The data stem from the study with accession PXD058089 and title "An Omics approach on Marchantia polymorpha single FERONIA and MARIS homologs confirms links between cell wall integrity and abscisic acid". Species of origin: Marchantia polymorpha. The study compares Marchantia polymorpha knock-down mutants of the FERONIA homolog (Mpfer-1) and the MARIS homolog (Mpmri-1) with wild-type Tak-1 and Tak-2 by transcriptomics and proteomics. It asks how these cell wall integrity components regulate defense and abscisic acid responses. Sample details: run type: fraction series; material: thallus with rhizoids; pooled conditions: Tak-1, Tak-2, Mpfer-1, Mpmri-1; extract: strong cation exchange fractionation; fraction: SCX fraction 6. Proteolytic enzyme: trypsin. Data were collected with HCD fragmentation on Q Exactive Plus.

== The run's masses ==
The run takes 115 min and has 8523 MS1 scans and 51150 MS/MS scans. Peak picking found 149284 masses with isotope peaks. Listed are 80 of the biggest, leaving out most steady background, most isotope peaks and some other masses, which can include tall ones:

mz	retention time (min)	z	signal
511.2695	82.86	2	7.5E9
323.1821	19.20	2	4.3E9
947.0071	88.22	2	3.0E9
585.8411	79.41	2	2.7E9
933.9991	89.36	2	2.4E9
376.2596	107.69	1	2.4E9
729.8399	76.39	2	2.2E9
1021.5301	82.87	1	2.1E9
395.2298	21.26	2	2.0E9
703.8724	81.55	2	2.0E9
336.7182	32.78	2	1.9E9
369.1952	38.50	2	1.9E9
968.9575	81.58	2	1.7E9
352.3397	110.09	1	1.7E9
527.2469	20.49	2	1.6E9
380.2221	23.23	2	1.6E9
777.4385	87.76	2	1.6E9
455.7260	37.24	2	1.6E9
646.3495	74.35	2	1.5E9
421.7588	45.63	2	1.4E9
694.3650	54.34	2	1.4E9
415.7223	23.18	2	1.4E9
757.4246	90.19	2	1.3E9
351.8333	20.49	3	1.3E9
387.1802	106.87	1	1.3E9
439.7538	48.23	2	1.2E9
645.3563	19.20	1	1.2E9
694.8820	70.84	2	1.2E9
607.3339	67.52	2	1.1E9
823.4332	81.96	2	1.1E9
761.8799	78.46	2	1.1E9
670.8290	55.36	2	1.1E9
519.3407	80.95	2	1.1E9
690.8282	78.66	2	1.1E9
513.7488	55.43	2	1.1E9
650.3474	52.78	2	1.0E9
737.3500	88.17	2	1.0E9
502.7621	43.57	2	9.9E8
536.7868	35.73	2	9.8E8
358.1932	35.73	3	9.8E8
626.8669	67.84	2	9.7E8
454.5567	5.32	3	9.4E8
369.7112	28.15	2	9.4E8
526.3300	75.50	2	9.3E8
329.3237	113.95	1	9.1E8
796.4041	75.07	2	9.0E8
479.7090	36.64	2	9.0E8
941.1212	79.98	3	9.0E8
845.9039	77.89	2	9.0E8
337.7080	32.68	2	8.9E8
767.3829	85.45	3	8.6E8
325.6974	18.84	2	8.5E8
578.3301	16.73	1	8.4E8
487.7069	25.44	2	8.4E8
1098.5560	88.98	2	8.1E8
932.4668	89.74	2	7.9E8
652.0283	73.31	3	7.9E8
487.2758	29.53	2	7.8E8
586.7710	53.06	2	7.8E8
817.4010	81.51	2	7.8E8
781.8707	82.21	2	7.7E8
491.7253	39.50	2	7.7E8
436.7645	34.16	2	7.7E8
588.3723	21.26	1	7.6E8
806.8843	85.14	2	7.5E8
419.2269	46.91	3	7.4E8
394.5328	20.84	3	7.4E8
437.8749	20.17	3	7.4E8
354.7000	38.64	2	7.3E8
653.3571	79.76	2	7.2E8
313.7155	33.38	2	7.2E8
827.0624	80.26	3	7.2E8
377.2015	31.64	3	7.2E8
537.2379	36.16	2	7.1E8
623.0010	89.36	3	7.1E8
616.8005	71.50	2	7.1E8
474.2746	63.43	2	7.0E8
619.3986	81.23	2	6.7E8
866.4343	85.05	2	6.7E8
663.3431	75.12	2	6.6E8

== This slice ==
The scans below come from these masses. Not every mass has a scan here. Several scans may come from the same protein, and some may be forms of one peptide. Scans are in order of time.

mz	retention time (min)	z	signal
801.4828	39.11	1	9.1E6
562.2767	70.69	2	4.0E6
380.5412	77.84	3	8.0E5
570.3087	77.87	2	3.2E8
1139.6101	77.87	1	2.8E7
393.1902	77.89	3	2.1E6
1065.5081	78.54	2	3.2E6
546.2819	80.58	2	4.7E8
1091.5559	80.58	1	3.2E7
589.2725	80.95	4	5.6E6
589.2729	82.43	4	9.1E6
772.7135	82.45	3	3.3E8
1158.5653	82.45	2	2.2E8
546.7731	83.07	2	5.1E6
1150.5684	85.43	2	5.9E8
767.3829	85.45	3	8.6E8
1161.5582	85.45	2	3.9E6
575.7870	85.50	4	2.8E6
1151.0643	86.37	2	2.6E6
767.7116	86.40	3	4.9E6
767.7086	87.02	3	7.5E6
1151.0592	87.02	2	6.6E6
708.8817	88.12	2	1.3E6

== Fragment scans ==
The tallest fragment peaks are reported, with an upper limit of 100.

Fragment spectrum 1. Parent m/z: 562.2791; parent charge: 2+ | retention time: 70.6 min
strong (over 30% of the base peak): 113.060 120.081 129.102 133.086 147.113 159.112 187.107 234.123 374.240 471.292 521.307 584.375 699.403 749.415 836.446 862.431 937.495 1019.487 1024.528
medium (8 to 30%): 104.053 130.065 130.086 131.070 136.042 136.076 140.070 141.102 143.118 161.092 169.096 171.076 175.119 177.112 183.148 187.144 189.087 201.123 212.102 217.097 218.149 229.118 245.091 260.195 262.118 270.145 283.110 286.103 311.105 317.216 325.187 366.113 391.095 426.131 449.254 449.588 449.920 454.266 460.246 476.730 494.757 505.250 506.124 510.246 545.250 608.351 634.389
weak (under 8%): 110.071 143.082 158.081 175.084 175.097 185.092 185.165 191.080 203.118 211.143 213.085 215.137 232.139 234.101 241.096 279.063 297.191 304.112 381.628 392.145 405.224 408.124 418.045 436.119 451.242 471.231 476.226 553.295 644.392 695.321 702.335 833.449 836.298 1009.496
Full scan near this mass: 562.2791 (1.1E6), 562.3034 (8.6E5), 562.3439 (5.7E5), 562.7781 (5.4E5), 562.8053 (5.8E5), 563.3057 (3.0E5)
Ions assigned:
y1: 147.113
y2: 260.195
y3: 374.240
y4: 471.292
y5: 584.375
y6: 699.403
y7: 862.431
y8: 1009.496
y8²⁺: 505.250
b2: 262.118
y1-H2O: 129.102
y1-NH3: 130.086
y4-NH3: 454.266
b2-NH3: 245.091
b3-NH3: 408.124
a2: 234.123
int. LPN: 325.187
int. M[Dioxidation]DL: 392.145
int. FM[Dioxidation]D: 426.131
imm M: 104.053
imm F: 120.081
Sequence: NFM[Dioxidation]DLPNIK, highly likely, 90%

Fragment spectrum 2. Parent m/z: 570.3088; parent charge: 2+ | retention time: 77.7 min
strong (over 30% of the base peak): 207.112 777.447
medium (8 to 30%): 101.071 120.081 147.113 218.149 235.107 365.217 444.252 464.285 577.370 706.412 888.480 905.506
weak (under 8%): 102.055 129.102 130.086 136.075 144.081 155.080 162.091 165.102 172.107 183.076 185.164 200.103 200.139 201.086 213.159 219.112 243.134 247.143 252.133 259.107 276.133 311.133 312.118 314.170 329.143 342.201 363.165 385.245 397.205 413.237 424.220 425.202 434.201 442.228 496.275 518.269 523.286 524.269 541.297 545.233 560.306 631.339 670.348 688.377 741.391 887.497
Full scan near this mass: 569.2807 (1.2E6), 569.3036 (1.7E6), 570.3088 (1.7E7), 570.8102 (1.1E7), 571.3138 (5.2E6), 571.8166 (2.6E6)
Ions assigned:
y1: 147.113
y2: 218.149
y3: 365.217
y4: 464.285
y5: 577.370
y6: 706.412
y7: 777.447
y8: 905.506
b2: 235.107
b3: 363.165
b4: 434.201
y1-H2O: 129.102
y1-NH3: 130.086
y2-H2O: 200.139
y8-H2O: 887.497
y8-NH3: 888.480
y8-H2O²⁺: 444.252
b5-H2O: 545.233
a2: 207.112
int. QA-CO: 172.107
int. AE-H2O: 183.076
int. LV-CO: 185.164
int. QA: 200.103
int. AE: 201.086
int. LV: 213.159
int. FA: 219.112
int. EL: 243.134
int. VF: 247.143
int. FQ: 276.133
int. QAE-H2O: 311.133
int. AEL: 314.170
int. QAE: 329.143
int. ELV: 342.201
int. AELV: 413.237
int. QAEL: 442.228
imm Q: 101.071
imm E: 102.055
imm F: 120.081
Sequence: SFQAELVFAK, almost certain, 99%

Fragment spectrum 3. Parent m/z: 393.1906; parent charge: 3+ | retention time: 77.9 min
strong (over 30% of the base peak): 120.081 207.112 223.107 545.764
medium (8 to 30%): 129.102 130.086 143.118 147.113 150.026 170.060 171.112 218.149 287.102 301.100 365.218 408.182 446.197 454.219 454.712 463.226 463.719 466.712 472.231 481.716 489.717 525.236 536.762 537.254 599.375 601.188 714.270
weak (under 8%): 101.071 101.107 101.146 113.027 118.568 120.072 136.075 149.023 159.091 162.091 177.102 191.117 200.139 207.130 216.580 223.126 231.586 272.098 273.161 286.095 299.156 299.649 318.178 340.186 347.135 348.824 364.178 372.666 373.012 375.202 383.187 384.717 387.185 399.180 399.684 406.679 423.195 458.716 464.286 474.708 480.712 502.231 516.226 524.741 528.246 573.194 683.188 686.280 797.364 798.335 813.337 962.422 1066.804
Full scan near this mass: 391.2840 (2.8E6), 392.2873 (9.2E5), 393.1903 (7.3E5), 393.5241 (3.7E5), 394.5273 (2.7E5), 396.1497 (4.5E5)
Compared with scan 2, this peptide measures about 37.95 Da heavier. Shared peaks include scan 2's y1, y2, y3 and y4.
Ions assigned:
y1: 147.113
y2: 218.149
y3: 365.218
y4: 464.286
y8²⁺: 472.231
y9²⁺: 545.764
y9³⁺: 364.178
b5: 601.188
b6: 714.270
b7: 813.337
y1-H2O: 129.102
y1-NH3: 130.086
y2-H2O: 200.139
y7-NH3²⁺: 399.684
y8-H2O²⁺: 463.226
y8-NH3²⁺: 463.719
y9-H2O²⁺: 536.762
y9-NH3²⁺: 537.254
a2: 207.112
a5: 573.194
a6: 686.280
precursor-H2O³⁺: 387.185
int. VFA: 318.178
imm Q: 101.071
imm K: 101.107
imm F: 120.081
Sequence: SFQAELVFAK with a calcium ion in place of two protons (+37.947 Da); the site is not settled, highly likely, 90%

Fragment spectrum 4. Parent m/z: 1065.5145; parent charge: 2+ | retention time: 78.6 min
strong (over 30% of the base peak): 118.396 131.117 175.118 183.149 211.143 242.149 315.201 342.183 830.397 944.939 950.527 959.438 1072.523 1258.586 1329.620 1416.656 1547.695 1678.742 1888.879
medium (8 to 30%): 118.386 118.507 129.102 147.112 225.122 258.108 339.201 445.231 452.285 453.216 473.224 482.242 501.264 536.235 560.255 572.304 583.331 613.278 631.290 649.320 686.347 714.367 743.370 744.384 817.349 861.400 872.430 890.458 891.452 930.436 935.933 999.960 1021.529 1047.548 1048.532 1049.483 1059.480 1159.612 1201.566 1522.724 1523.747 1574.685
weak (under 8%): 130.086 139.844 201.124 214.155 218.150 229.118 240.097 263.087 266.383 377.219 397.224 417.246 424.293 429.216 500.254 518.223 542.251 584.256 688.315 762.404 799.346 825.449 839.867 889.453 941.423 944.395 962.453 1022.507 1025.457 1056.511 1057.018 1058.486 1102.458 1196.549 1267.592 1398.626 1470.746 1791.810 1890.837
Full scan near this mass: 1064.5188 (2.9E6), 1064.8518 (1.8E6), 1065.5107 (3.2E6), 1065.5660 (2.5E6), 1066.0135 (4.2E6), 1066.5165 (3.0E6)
Ions assigned:
y1: 147.112
y2: 218.150
y3: 315.201
y5: 501.264
y6: 572.304
y7: 686.347
y8: 743.370
y9: 830.397
y10: 959.438
y11: 1072.523
y12: 1201.566
y13: 1258.586
y14: 1329.620
y15: 1416.656
y16: 1547.695
y17: 1678.742
y17²⁺: 839.867
y18: 1791.810
y19: 1888.879
y19²⁺: 944.939
b2: 242.149
b3: 339.201
b4: 452.285
b5: 583.331
b6: 714.367
b8: 872.430
b10: 1058.486
y1-H2O: 129.102
y1-NH3: 130.086
y2-NH3: 201.124
y10-H2O: 941.423
y19-H2O²⁺: 935.933
y20-H2O²⁺: 999.960
b2-NH3: 225.122
a2: 214.155
a4: 424.293
precursor-H2O²⁺: 1056.511
int. PI-CO: 183.149
int. PI: 211.143
int. AGE-H2O: 240.097
int. AGE: 258.108
int. MM: 263.087
int. PIM: 342.183
int. PIMM: 473.224
int. PIMMS: 560.255
int. PIMMSA: 631.290
precursor-H2O²⁺ isotope: 1057.018
Sequence: IQPIMMSAGELESGNAGEPAK, almost certain, 99%

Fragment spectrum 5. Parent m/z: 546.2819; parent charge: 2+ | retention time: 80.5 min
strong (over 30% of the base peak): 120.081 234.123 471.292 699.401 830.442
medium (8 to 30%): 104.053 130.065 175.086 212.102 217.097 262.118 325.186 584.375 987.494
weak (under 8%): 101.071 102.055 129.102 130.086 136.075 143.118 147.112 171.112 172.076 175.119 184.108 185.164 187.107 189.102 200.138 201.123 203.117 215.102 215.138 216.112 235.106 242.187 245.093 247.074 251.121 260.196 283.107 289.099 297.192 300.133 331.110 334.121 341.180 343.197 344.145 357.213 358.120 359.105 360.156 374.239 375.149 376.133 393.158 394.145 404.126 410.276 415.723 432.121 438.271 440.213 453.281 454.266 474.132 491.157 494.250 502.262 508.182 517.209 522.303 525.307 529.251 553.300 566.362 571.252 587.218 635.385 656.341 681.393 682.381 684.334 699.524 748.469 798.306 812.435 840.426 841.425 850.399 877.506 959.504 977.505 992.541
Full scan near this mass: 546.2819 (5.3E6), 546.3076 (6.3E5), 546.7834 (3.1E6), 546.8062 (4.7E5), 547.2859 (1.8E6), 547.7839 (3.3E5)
Compared with scan 1, the neutral mass is about 31.99 Da lighter. Shared peaks include that scan's b2, y1, y2, y3, y4, y5 and y6. Shifted by that mass: scan 1's y7 to 830.442, y8 to 977.505.
Ions assigned:
y1: 147.112
y2: 260.196
y3: 374.239
y4: 471.292
y5: 584.375
y6: 699.401
y7: 830.442
y7²⁺: 415.723
y8: 977.505
b2: 262.118
b3: 393.158
b4: 508.182
y1-H2O: 129.102
y1-NH3: 130.086
y2-H2O: 242.187
y3-NH3: 357.213
y4-H2O: 453.281
y4-NH3: 454.266
y6-H2O: 681.393
y6-NH3: 682.381
y7-H2O: 812.435
y8-H2O: 959.504
b2-NH3: 245.093
b3-H2O: 375.149
b3-NH3: 376.133
b4-NH3: 491.157
a2: 234.123
int. PN-CO: 184.108
int. PN: 212.102
int. MD: 247.074
int. LPN: 325.186
int. MDL: 360.156
int. FMD: 394.145
int. LPNI: 438.271
int. DLPN: 440.213
imm M: 104.053
imm F: 120.081
Sequence: NFMDLPNIK, almost certain, 99%

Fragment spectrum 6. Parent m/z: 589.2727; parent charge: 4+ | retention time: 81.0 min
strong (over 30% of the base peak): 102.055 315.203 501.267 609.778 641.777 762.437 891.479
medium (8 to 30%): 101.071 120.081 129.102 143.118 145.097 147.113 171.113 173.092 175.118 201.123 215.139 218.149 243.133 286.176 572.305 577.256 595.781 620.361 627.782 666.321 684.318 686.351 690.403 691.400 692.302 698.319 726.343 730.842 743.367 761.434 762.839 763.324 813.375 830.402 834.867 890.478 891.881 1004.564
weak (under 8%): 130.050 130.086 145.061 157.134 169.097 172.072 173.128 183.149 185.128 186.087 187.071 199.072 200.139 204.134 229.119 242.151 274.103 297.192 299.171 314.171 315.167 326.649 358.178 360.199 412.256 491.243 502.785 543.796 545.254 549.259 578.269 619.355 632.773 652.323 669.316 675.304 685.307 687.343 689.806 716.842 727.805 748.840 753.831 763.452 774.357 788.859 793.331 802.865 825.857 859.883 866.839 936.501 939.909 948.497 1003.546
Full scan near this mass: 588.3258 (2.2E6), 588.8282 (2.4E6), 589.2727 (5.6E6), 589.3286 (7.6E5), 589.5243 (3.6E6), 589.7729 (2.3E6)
Relative to scan 4, the neutral mass is about 224.05 Da heavier. The peaks in common include scan 4's y1, y2, y3, y5, y6, y7, y8 and y9.
Ions assigned:
y1: 147.113
y2: 218.149
y3: 315.203
y5: 501.267
y6: 572.305
y7: 686.351
y8: 743.367
y9: 830.402
y15²⁺: 727.805
y16²⁺: 793.331
y17²⁺: 866.839
b2: 171.113
b4: 412.256
y1-H2O: 129.102
y1-NH3: 130.086
y2-H2O: 200.139
y2-NH3: 201.123
y3-H2O: 297.192
y7-NH3: 669.316
y8-NH3: 726.343
y9-NH3: 813.375
a2: 143.118
int. ESG: 274.103
int. GIQ: 299.171
int. PIM[Oxidation]: 358.178
imm Q: 101.071
imm E: 102.055
Sequence: LGIQPIM[Oxidation]MSAGELESGNAGEPAK with a calcium ion in place of two protons (+37.947 Da) (unlocalised), about even, 60% / LGIQPIMM[Oxidation]SAGELESGNAGEPAK with a calcium ion in place of two protons (+37.947 Da) (unlocalised), less likely, 25%

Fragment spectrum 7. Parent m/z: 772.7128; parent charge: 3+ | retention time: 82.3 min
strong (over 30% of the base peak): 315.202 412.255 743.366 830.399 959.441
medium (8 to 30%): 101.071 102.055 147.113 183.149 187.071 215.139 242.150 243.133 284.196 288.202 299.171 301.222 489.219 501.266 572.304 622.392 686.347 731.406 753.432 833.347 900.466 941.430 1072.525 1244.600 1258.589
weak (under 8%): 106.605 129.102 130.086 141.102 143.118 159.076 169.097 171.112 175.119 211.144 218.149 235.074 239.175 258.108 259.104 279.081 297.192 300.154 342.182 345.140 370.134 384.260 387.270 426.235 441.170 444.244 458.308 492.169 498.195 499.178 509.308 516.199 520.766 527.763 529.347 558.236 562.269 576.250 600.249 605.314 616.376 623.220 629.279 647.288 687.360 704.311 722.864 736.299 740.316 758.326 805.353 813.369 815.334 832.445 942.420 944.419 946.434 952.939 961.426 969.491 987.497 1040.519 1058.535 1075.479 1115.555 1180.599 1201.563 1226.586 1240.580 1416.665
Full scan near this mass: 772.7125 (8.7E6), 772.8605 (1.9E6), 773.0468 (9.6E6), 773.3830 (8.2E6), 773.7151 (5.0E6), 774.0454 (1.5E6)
Against scan 4, the neutral mass is about 186.10 Da heavier. Recurring here: that scan's y7, y8, y9, y10, y11, y12, y13 and y15. Moved by the same mass: scan 4's b6 to 900.466 (b8 here), b8 to 1058.535 (b10 here), b10 to 1244.600 (b12 here).
Ions assigned:
y1: 147.113
y2: 218.149
y3: 315.202
y4: 444.244
y5: 501.266
y6: 572.304
y7: 686.347
y8: 743.366
y9: 830.399
y10: 959.441
y11: 1072.525
y12: 1201.563
y13: 1258.589
y15: 1416.665
y19²⁺: 952.939
b2: 171.112
b3: 284.196
b4: 412.255
b5: 509.308
b6: 622.392
b7: 753.432
b8: 900.466
b9: 987.497
b10: 1058.535
b11: 1115.555
b12: 1244.600
y1-H2O: 129.102
y1-NH3: 130.086
y3-H2O: 297.192
y4-H2O: 426.235
y9-NH3: 813.369
y10-H2O: 941.430
y10-NH3: 942.420
y11-H2O²⁺: 527.763
y13-H2O: 1240.580
y19-NH3²⁺: 944.419
b9-H2O: 969.491
b10-H2O: 1040.519
b12-CH4SO: 1180.599
b12-H2O: 1226.586
a2: 143.118
a4: 384.260
int. PA-CO: 141.102
int. SA: 159.076
int. PA: 169.097
int. PI-CO: 183.149
int. GE: 187.071
int. PI: 211.144
int. EL-CO: 215.139
int. M[Oxidation]S: 235.074
int. IQ: 242.150
int. EL: 243.133
int. AGE: 258.108
int. SGN: 259.104
int. MM[Oxidation]: 279.081
int. GIQ: 299.171
int. GEL: 300.154
int. PIM: 342.182
int. SAGE: 345.140
int. PIMM[Oxidation]: 489.219
int. PIMM[Oxidation]S: 576.250
int. PIMM[Oxidation]SA: 647.288
imm Q: 101.071
imm E: 102.055
Sequence: LGIQPIMM[Oxidation]SAGELESGNAGEPAK, highly likely, 95%

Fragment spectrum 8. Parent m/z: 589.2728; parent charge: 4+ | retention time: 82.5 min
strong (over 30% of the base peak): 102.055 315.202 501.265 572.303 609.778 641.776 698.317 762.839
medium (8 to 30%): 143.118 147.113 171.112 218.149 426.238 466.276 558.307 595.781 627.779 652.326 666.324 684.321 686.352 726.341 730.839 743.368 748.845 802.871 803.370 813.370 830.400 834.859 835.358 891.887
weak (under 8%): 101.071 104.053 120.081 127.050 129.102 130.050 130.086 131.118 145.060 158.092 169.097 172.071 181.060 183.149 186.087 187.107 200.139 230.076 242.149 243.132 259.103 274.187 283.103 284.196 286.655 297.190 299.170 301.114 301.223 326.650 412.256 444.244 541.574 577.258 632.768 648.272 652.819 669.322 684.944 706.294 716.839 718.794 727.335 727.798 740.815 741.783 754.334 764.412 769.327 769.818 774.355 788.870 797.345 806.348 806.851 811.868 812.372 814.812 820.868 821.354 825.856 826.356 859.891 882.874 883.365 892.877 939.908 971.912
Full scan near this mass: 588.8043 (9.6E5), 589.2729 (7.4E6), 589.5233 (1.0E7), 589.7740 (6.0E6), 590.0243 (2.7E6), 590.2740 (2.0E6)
Ions assigned:
y1: 147.113
y2: 218.149
y3: 315.202
y4: 444.244
y5: 501.265
y6: 572.303
y6²⁺: 286.655
y7: 686.352
y8: 743.368
y9: 830.400
y19²⁺: 971.912
b2: 171.112
b3: 284.196
b4: 412.256
y1-H2O: 129.102
y1-NH3: 130.086
y2-H2O: 200.139
y3-H2O: 297.190
y4-H2O: 426.238
y7-NH3: 669.322
y8-NH3: 726.341
y9-NH3: 813.370
y15-H2O²⁺: 718.794
y19-CH4SO²⁺: 939.908
a2: 143.118
int. SGN: 259.103
int. GIQ: 299.170
imm Q: 101.071
imm E: 102.055
imm M: 104.053
Sequence: LGIQPIMM[Oxidation]SAGELESGNAGEPAK with a calcium ion in place of two protons (+37.947 Da); the site is not settled, about even, 45% / LGIQPIM[Oxidation]MSAGELESGNAGEPAK and a calcium ion in place of two protons (+37.947 Da), position not fixed by the fragments, about even, 40%

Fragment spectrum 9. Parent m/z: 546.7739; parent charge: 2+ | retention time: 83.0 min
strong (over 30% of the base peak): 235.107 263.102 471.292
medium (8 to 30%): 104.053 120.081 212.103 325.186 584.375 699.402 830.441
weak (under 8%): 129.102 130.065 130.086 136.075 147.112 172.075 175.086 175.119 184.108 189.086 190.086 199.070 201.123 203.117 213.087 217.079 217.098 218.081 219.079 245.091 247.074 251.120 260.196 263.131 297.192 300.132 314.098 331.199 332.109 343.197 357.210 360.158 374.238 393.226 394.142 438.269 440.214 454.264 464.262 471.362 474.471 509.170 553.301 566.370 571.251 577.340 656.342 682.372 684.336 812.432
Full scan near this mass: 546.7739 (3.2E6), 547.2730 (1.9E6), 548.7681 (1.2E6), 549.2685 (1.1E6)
Relative to scan 5, this peptide measures about 0.98 Da heavier. The peaks in common include that scan's y1, y2, y3, y4, y5, y6 and y7. Shifted by that mass: scan 5's b2 to 263.102, b3 to 394.142, b4 to 509.170.
Ions assigned:
y1: 147.112
y2: 260.196
y3: 374.238
y4: 471.292
y5: 584.375
y6: 699.402
y7: 830.441
b2: 263.102
b3: 394.142
b4: 509.170
y1-H2O: 129.102
y1-NH3: 130.086
y3-NH3: 357.210
y4-NH3: 454.264
y6-NH3: 682.372
y7-H2O: 812.432
b2-H2O: 245.091
a2: 235.107
int. PN-CO: 184.108
int. PN: 212.103
int. MD-CO: 219.079
int. MD: 247.074
int. LPN: 325.186
int. MDL: 360.158
int. LPNI: 438.269
int. DLPN: 440.214
imm M: 104.053
imm F: 120.081
Sequence: N[Deamidated]FMDLPNIK, almost certain, 98%

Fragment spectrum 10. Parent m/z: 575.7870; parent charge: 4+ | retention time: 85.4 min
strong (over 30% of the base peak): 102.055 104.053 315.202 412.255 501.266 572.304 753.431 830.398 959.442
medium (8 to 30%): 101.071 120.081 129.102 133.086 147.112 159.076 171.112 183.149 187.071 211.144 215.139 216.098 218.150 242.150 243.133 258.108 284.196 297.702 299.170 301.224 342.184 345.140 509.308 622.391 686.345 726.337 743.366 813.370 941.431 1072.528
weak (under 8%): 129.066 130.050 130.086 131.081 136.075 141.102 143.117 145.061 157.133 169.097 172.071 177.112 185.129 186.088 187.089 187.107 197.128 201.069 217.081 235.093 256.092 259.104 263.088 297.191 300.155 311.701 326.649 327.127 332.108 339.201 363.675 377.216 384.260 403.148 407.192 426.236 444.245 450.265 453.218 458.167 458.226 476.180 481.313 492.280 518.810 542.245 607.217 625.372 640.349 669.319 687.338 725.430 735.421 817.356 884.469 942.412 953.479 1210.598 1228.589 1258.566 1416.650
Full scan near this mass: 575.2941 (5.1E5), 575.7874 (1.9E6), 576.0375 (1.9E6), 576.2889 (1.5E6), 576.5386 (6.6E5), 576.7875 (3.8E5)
Relative to scan 7, this peptide measures about 16.00 Da lighter. The peaks in common include scan 7's y5, y6, y7, y8, y9, y10, y11 and y15. Moved by the same mass: that scan's b8 to 884.469.
Ions assigned:
y1: 147.112
y2: 218.150
y3: 315.202
y4: 444.245
y5: 501.266
y6: 572.304
y7: 686.345
y8: 743.366
y9: 830.398
y10: 959.442
y11: 1072.528
y15: 1416.650
b2: 171.112
b3: 284.196
b4: 412.255
b5: 509.308
b6: 622.391
b7: 753.431
b8: 884.469
y1-H2O: 129.102
y1-NH3: 130.086
y3-H2O: 297.191
y4-H2O: 426.236
y7-NH3: 669.319
y8-NH3: 726.337
y8-NH3²⁺: 363.675
y9-NH3: 813.370
y9-NH3²⁺: 407.192
y10-H2O: 941.431
y10-NH3: 942.412
b5-NH3: 492.280
b7-H2O: 735.421
b12-H2O: 1210.598
a2: 143.117
a4: 384.260
a5: 481.313
int. AG: 129.066
int. SA-CO: 131.081
int. PA-CO: 141.102
int. SG: 145.061
int. SA: 159.076
int. PA: 169.097
int. GN: 172.071
int. PI-CO: 183.149
int. NA: 186.088
int. GE: 187.071
int. PI: 211.144
int. EL-CO: 215.139
int. SAG: 216.098
int. ES: 217.081
int. MM-CO: 235.093
int. IQ: 242.150
int. EL: 243.133
int. AGE: 258.108
int. SGN: 259.104
int. MM: 263.088
int. GIQ: 299.170
int. GEL: 300.155
int. IQP: 339.201
int. PIM: 342.184
int. SAGE: 345.140
imm Q: 101.071
imm E: 102.055
imm M: 104.053
Sequence: LGIQPIMMSAGELESGNAGEPAK, almost certain, 99%

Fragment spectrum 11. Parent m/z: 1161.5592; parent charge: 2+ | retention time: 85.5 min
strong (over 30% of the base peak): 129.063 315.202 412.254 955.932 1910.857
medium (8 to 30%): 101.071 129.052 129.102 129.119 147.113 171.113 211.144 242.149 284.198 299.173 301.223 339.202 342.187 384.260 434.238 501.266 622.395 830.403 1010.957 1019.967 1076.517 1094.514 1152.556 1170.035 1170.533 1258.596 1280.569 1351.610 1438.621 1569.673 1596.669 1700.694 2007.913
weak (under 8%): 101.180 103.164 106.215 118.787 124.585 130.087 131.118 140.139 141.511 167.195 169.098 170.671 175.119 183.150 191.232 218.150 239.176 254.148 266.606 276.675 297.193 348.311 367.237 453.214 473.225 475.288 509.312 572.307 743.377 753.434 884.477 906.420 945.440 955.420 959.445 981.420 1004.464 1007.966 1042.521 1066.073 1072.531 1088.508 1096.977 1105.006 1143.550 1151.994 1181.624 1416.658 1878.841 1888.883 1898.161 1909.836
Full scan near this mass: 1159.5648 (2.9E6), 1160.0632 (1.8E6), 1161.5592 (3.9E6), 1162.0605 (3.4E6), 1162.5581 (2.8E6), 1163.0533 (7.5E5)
Against scan 10, the neutral mass is about 21.98 Da heavier. Shared peaks include that scan's b8, y1, y2, y3, y5, y6, y8 and y9. Moved by the same mass: scan 10's y10 to 981.420, y11 to 1094.514, y15 to 1438.621.
Ions assigned:
y1: 147.113
y2: 218.150
y3: 315.202
y5: 501.266
y6: 572.307
y8: 743.377
y9: 830.403
y10: 981.420
y11: 1094.514
y13: 1280.569
y14: 1351.610
y15: 1438.621
y16: 1569.673
y17: 1700.694
y19: 1910.857
y19²⁺: 955.932
y20²⁺: 1019.967
y21²⁺: 1076.517
y22²⁺: 1105.006
b2: 171.113
b3: 284.198
b4: 412.254
b5: 509.312
b6: 622.395
b7: 753.434
b8: 884.477
b19: 1878.841
b20: 2007.913
y1-H2O: 129.102
y1-NH3: 130.087
y3-H2O: 297.193
y20-H2O²⁺: 1010.957
a4: 384.260
precursor-H2O²⁺: 1152.556
int. PA: 169.098
int. PI-CO: 183.150
int. PI: 211.144
int. IQ: 242.149
int. GIQ: 299.173
int. IQP: 339.202
int. PIM: 342.187
int. PIMM: 473.225
imm Q: 101.071
Sequence: LGIQPIMMSAGELESGNAGEPAK + a sodium ion in place of a proton (+21.982 Da) (site open), highly likely, 90%

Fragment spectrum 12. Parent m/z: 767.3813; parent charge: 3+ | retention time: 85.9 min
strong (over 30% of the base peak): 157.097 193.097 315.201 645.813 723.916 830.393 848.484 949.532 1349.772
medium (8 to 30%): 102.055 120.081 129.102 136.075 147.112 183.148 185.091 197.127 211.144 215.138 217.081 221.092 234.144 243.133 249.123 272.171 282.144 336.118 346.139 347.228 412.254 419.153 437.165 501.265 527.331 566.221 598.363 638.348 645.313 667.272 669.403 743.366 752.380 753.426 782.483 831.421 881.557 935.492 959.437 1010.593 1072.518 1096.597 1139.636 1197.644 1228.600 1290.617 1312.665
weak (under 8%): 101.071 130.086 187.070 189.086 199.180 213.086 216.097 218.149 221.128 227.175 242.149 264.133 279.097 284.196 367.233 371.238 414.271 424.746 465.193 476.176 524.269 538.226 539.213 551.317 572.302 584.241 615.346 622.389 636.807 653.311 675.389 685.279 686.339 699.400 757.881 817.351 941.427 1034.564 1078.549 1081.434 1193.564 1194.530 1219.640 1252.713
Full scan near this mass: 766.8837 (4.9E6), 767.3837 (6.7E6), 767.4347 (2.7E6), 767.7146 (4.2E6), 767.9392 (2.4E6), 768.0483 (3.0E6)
Same neutral mass as scan 10, in a different charge state and at about the same time. Recurring here: that scan's y3, y5, y6, y7, y8, y9, y10 and y11.
Ions assigned:
y1: 147.112
y2: 218.149
y3: 315.201
y5: 501.265
y6: 572.302
y7: 686.339
y8: 743.366
y9: 830.393
y10: 959.437
y11: 1072.518
b3: 284.196
b4: 412.254
b6: 622.389
b7: 753.426
b12: 1228.600
y1-H2O: 129.102
y1-NH3: 130.086
y10-H2O: 941.427
imm Q: 101.071
imm E: 102.055
Sequence: LGIQPIMMSAGELESGNAGEPAK, almost certain, 99%
Probably co-isolated: SPPIEEVIAAGVVPR, charge 2, m/z 767.44; its peaks: b2 185.091, y2 272.171, b3 282.144, y3 371.238, b5 524.269, y5 527.331, y6 598.363, b6 653.311, y7 669.403, b7 752.380, y8 782.483, y9 881.557, y10 1010.593, y11 1139.636, y12 1252.713, y13 1349.772

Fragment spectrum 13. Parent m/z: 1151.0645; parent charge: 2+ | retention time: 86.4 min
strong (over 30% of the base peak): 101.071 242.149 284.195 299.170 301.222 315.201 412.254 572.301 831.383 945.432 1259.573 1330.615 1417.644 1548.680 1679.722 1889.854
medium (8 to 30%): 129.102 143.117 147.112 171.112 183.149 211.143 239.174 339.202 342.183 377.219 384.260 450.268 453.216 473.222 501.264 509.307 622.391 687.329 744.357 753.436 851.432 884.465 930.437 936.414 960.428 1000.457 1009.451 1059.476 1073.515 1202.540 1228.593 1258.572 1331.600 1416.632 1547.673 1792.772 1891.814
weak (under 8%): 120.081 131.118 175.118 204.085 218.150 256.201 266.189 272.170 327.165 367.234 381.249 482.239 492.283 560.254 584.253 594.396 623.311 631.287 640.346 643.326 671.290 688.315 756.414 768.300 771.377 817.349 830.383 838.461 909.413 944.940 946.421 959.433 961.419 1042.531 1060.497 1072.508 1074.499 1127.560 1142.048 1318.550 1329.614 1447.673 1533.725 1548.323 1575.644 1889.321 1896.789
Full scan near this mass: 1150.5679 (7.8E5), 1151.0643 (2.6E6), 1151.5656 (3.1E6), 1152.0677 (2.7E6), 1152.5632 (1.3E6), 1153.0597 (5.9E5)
Relative to scan 12, this peptide measures about 0.99 Da heavier. The peaks in common include that scan's b6, b7, b12, y1, y2, y3, y5 and y6. Shifted by that mass: that scan's y7 to 687.329, y8 to 744.357, y9 to 831.383, y10 to 960.428, y11 to 1073.515.
Ions assigned:
y1: 147.112
y2: 218.150
y3: 315.201
y5: 501.264
y6: 572.301
y7: 687.329
y8: 744.357
y9: 831.383
y10: 960.428
y11: 1073.515
y12: 1202.540
y13: 1259.573
y14: 1330.615
y15: 1417.644
y16: 1548.680
y17: 1679.722
y19: 1889.854
y19²⁺: 945.432
y20²⁺: 1009.451
b2: 171.112
b3: 284.195
b4: 412.254
b5: 509.307
b6: 622.391
b7: 753.436
b8: 884.465
b10: 1042.531
b12: 1228.593
y1-H2O: 129.102
y19-H2O²⁺: 936.414
y20-H2O²⁺: 1000.457
b3-H2O: 266.189
b5-NH3: 492.283
a2: 143.117
a3: 256.201
a4: 384.260
a6: 594.396
precursor-H2O²⁺: 1142.048
int. PI-CO: 183.149
int. PI: 211.143
int. IQ: 242.149
int. GIQ: 299.170
int. IQP: 339.202
int. PIM: 342.183
int. PIMM: 473.222
int. PIMMS: 560.254
imm Q: 101.071
Sequence: LGIQPIMMSAGELESGN[Deamidated]AGEPAK, almost certain, 99%

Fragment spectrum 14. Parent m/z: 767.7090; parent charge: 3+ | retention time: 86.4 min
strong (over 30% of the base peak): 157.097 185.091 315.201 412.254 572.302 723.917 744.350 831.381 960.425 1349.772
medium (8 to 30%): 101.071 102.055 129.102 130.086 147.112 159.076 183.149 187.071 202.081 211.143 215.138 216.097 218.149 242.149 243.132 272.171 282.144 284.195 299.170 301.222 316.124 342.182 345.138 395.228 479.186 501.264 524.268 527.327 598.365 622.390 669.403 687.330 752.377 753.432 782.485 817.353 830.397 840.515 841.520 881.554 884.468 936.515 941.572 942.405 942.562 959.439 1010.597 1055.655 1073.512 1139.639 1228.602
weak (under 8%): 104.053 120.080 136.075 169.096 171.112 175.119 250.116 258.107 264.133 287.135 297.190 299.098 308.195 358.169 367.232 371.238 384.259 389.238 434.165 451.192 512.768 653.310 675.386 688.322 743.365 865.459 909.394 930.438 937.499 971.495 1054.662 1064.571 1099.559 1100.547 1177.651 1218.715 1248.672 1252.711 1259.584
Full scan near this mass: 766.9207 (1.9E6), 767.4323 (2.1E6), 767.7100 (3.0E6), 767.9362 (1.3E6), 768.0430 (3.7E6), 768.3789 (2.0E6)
The same neutral mass as scan 13, in a different charge state and at about the same time. Shared peaks include scan 13's y3, y5, y6, y7, y8, y9, y10 and y11.
Ions assigned:
y1: 147.112
y2: 218.149
y3: 315.201
y5: 501.264
y6: 572.302
y7: 687.330
y8: 744.350
y9: 831.381
y10: 960.425
y11: 1073.512
b2: 171.112
b3: 284.195
b4: 412.254
b6: 622.390
b7: 753.432
b8: 884.468
b9: 971.495
b11: 1099.559
b12: 1228.602
y1-H2O: 129.102
y1-NH3: 130.086
y3-H2O: 297.190
y10-H2O: 942.405
b4-NH3: 395.228
a4: 384.259
int. SAG: 216.097
int. AGE: 258.107
int. GIQ: 299.170
int. PIM: 342.182
int. SAGE: 345.138
imm Q: 101.071
imm E: 102.055
imm M: 104.053
Sequence: LGIQPIMMSAGELESGN[Deamidated]AGEPAK, almost certain, 99%

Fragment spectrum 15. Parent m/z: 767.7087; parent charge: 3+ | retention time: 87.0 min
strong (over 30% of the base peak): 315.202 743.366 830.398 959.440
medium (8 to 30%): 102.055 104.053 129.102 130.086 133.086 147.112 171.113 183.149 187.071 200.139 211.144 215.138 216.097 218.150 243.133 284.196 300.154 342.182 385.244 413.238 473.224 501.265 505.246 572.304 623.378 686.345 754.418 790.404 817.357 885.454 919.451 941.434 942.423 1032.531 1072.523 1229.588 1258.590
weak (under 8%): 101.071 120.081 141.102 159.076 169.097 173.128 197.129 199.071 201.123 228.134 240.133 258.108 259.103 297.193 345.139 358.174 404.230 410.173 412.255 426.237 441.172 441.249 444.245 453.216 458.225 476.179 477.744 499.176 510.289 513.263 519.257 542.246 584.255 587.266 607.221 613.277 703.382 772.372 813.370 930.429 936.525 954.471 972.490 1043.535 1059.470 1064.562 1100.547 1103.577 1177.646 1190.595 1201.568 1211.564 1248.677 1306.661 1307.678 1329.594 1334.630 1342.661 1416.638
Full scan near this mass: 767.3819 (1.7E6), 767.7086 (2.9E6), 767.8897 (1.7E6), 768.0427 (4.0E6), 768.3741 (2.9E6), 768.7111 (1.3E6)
Same precursor as scan 14. A modification may sit on another residue here, which would move the fragments between the two sites. The peaks in common include scan 14's b2, b3, y1, y2, y3, y5 and y6.
Ions assigned:
y1: 147.112
y2: 218.150
y3: 315.202
y4: 444.245
y5: 501.265
y6: 572.304
y7: 686.345
y8: 743.366
y9: 830.398
y10: 959.440
y11: 1072.523
y12: 1201.568
y13: 1258.590
b2: 171.113
b3: 284.196
b4: 413.238
b5: 510.289
b6: 623.378
b7: 754.418
b8: 885.454
b9: 972.490
b11: 1100.547
b12: 1229.588
b13: 1342.661
y1-H2O: 129.102
y1-NH3: 130.086
y2-H2O: 200.139
y2-NH3: 201.123
y3-H2O: 297.193
y4-H2O: 426.237
y9-NH3: 813.370
y10-H2O: 941.434
b9-H2O: 954.471
a4: 385.244
int. PA-CO: 141.102
int. SA: 159.076
int. PA: 169.097
int. PI-CO: 183.149
int. GE: 187.071
int. PI: 211.144
int. IQ[Deamidated]-CO: 215.138
int. SAG: 216.097
int. IQ[Deamidated]: 243.133
int. AGE: 258.108
int. SGN: 259.103
int. GIQ[Deamidated]: 300.154
int. PIM: 342.182
int. SAGE: 345.139
int. PIMM: 473.224
imm E: 102.055
imm M: 104.053
Sequence: LGIQ[Deamidated]PIMMSAGELESGNAGEPAK, almost certain, 98%

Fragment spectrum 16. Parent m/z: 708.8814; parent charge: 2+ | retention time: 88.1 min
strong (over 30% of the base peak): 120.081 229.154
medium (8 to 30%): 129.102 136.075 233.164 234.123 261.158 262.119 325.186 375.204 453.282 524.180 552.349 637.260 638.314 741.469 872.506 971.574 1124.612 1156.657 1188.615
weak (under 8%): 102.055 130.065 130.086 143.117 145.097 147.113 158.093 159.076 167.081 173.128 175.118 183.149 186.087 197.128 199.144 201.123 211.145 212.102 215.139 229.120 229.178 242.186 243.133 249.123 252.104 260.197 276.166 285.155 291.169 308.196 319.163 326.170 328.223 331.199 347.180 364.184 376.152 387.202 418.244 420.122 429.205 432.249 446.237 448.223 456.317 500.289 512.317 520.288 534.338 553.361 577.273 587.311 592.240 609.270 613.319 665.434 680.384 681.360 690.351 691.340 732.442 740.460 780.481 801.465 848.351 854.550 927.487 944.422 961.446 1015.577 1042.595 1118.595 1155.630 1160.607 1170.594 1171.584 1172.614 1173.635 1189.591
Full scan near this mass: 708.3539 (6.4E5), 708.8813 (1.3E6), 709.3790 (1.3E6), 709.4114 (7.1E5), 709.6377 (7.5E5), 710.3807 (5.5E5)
Ions assigned:
y2: 229.154
y3: 328.223
y4: 456.317
y10: 1155.630
b2: 262.119
b4: 524.180
b5: 637.260
b7: 848.351
b8: 961.446
b10: 1188.615
y2-H2O: 211.145
b8-NH3: 944.422
b10-CH4SO: 1124.612
b10-H2O: 1170.594
b10-NH3: 1171.584
a2: 234.123
a5: 609.270
a10: 1160.607
int. LPN: 325.186
int. DLP: 326.170
int. M[Oxidation]DL: 376.152
int. PNIK: 453.282
int. PNIKV: 552.349
imm F: 120.081
Sequence: NFM[Oxidation]DLPNIKVPL, almost certain, 99%

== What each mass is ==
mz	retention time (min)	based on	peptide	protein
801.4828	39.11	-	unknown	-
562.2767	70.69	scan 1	NFM[Dioxidation]DLPNIK	Ribulose bisphosphate carboxylase/oxygenase activase, chloroplastic (A0A176WIP6)
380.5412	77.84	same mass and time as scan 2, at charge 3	SFQAELVFAK	Ribulose bisphosphate carboxylase/oxygenase activase, chloroplastic (A0A176WIP6)
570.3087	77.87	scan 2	SFQAELVFAK	Ribulose bisphosphate carboxylase/oxygenase activase, chloroplastic (A0A176WIP6)
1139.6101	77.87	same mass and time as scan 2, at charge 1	SFQAELVFAK	Ribulose bisphosphate carboxylase/oxygenase activase, chloroplastic (A0A176WIP6)
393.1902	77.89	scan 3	SFQAELVFAK with a calcium ion in place of two protons (+37.947 Da) (unlocalised)	Ribulose bisphosphate carboxylase/oxygenase activase, chloroplastic (A0A176WIP6)
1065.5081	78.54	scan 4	IQPIMMSAGELESGNAGEPAK	Ribulose bisphosphate carboxylase/oxygenase activase, chloroplastic (A0A176WIP6)
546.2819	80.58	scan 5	NFMDLPNIK	Ribulose bisphosphate carboxylase/oxygenase activase, chloroplastic (A0A176WIP6)
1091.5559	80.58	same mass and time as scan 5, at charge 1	NFMDLPNIK	Ribulose bisphosphate carboxylase/oxygenase activase, chloroplastic (A0A176WIP6)
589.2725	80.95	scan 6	LGIQPIM[Oxidation]MSAGELESGNAGEPAK + a calcium ion in place of two protons (+37.947 Da) (site open) (site uncertain)	Ribulose bisphosphate carboxylase/oxygenase activase, chloroplastic (A0A176WIP6)
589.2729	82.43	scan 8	LGIQPIMM[Oxidation]SAGELESGNAGEPAK with a calcium ion in place of two protons (+37.947 Da); the site is not settled (site uncertain)	Ribulose bisphosphate carboxylase/oxygenase activase, chloroplastic (A0A176WIP6)
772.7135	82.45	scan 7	LGIQPIMM[Oxidation]SAGELESGNAGEPAK	Ribulose bisphosphate carboxylase/oxygenase activase, chloroplastic (A0A176WIP6)
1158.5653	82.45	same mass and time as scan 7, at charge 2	LGIQPIMM[Oxidation]SAGELESGNAGEPAK	Ribulose bisphosphate carboxylase/oxygenase activase, chloroplastic (A0A176WIP6)
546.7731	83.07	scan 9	N[Deamidated]FMDLPNIK	Ribulose bisphosphate carboxylase/oxygenase activase, chloroplastic (A0A176WIP6)
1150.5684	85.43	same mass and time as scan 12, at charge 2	LGIQPIMMSAGELESGNAGEPAK	Ribulose bisphosphate carboxylase/oxygenase activase, chloroplastic (A0A176WIP6)
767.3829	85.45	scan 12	LGIQPIMMSAGELESGNAGEPAK	Ribulose bisphosphate carboxylase/oxygenase activase, chloroplastic (A0A176WIP6)
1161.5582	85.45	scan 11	LGIQPIMMSAGELESGNAGEPAK plus a sodium ion in place of a proton (+21.982 Da), site not determined	Ribulose bisphosphate carboxylase/oxygenase activase, chloroplastic (A0A176WIP6)
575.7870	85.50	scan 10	LGIQPIMMSAGELESGNAGEPAK	Ribulose bisphosphate carboxylase/oxygenase activase, chloroplastic (A0A176WIP6)
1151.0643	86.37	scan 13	LGIQPIMMSAGELESGN[Deamidated]AGEPAK	Ribulose bisphosphate carboxylase/oxygenase activase, chloroplastic (A0A176WIP6)
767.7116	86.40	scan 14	LGIQPIMMSAGELESGN[Deamidated]AGEPAK	Ribulose bisphosphate carboxylase/oxygenase activase, chloroplastic (A0A176WIP6)
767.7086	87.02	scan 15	LGIQ[Deamidated]PIMMSAGELESGNAGEPAK	Ribulose bisphosphate carboxylase/oxygenase activase, chloroplastic (A0A176WIP6)
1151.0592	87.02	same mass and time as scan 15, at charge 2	LGIQ[Deamidated]PIMMSAGELESGNAGEPAK	Ribulose bisphosphate carboxylase/oxygenase activase, chloroplastic (A0A176WIP6)
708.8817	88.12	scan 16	NFM[Oxidation]DLPNIKVPL	Ribulose bisphosphate carboxylase/oxygenase activase, chloroplastic (A0A176WIP6)

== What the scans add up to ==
- Scans 1, 2, 3, 4, 5, 6, 7, 8, 9, 10, 11, 12, 13, 14, 15 and 16: 5 peptides of Ribulose bisphosphate carboxylase/oxygenase activase, chloroplastic (AXG93_3242s1460, A0A176WIP6). These scans cover residues 148-159 and 172-204 of its 479 residues.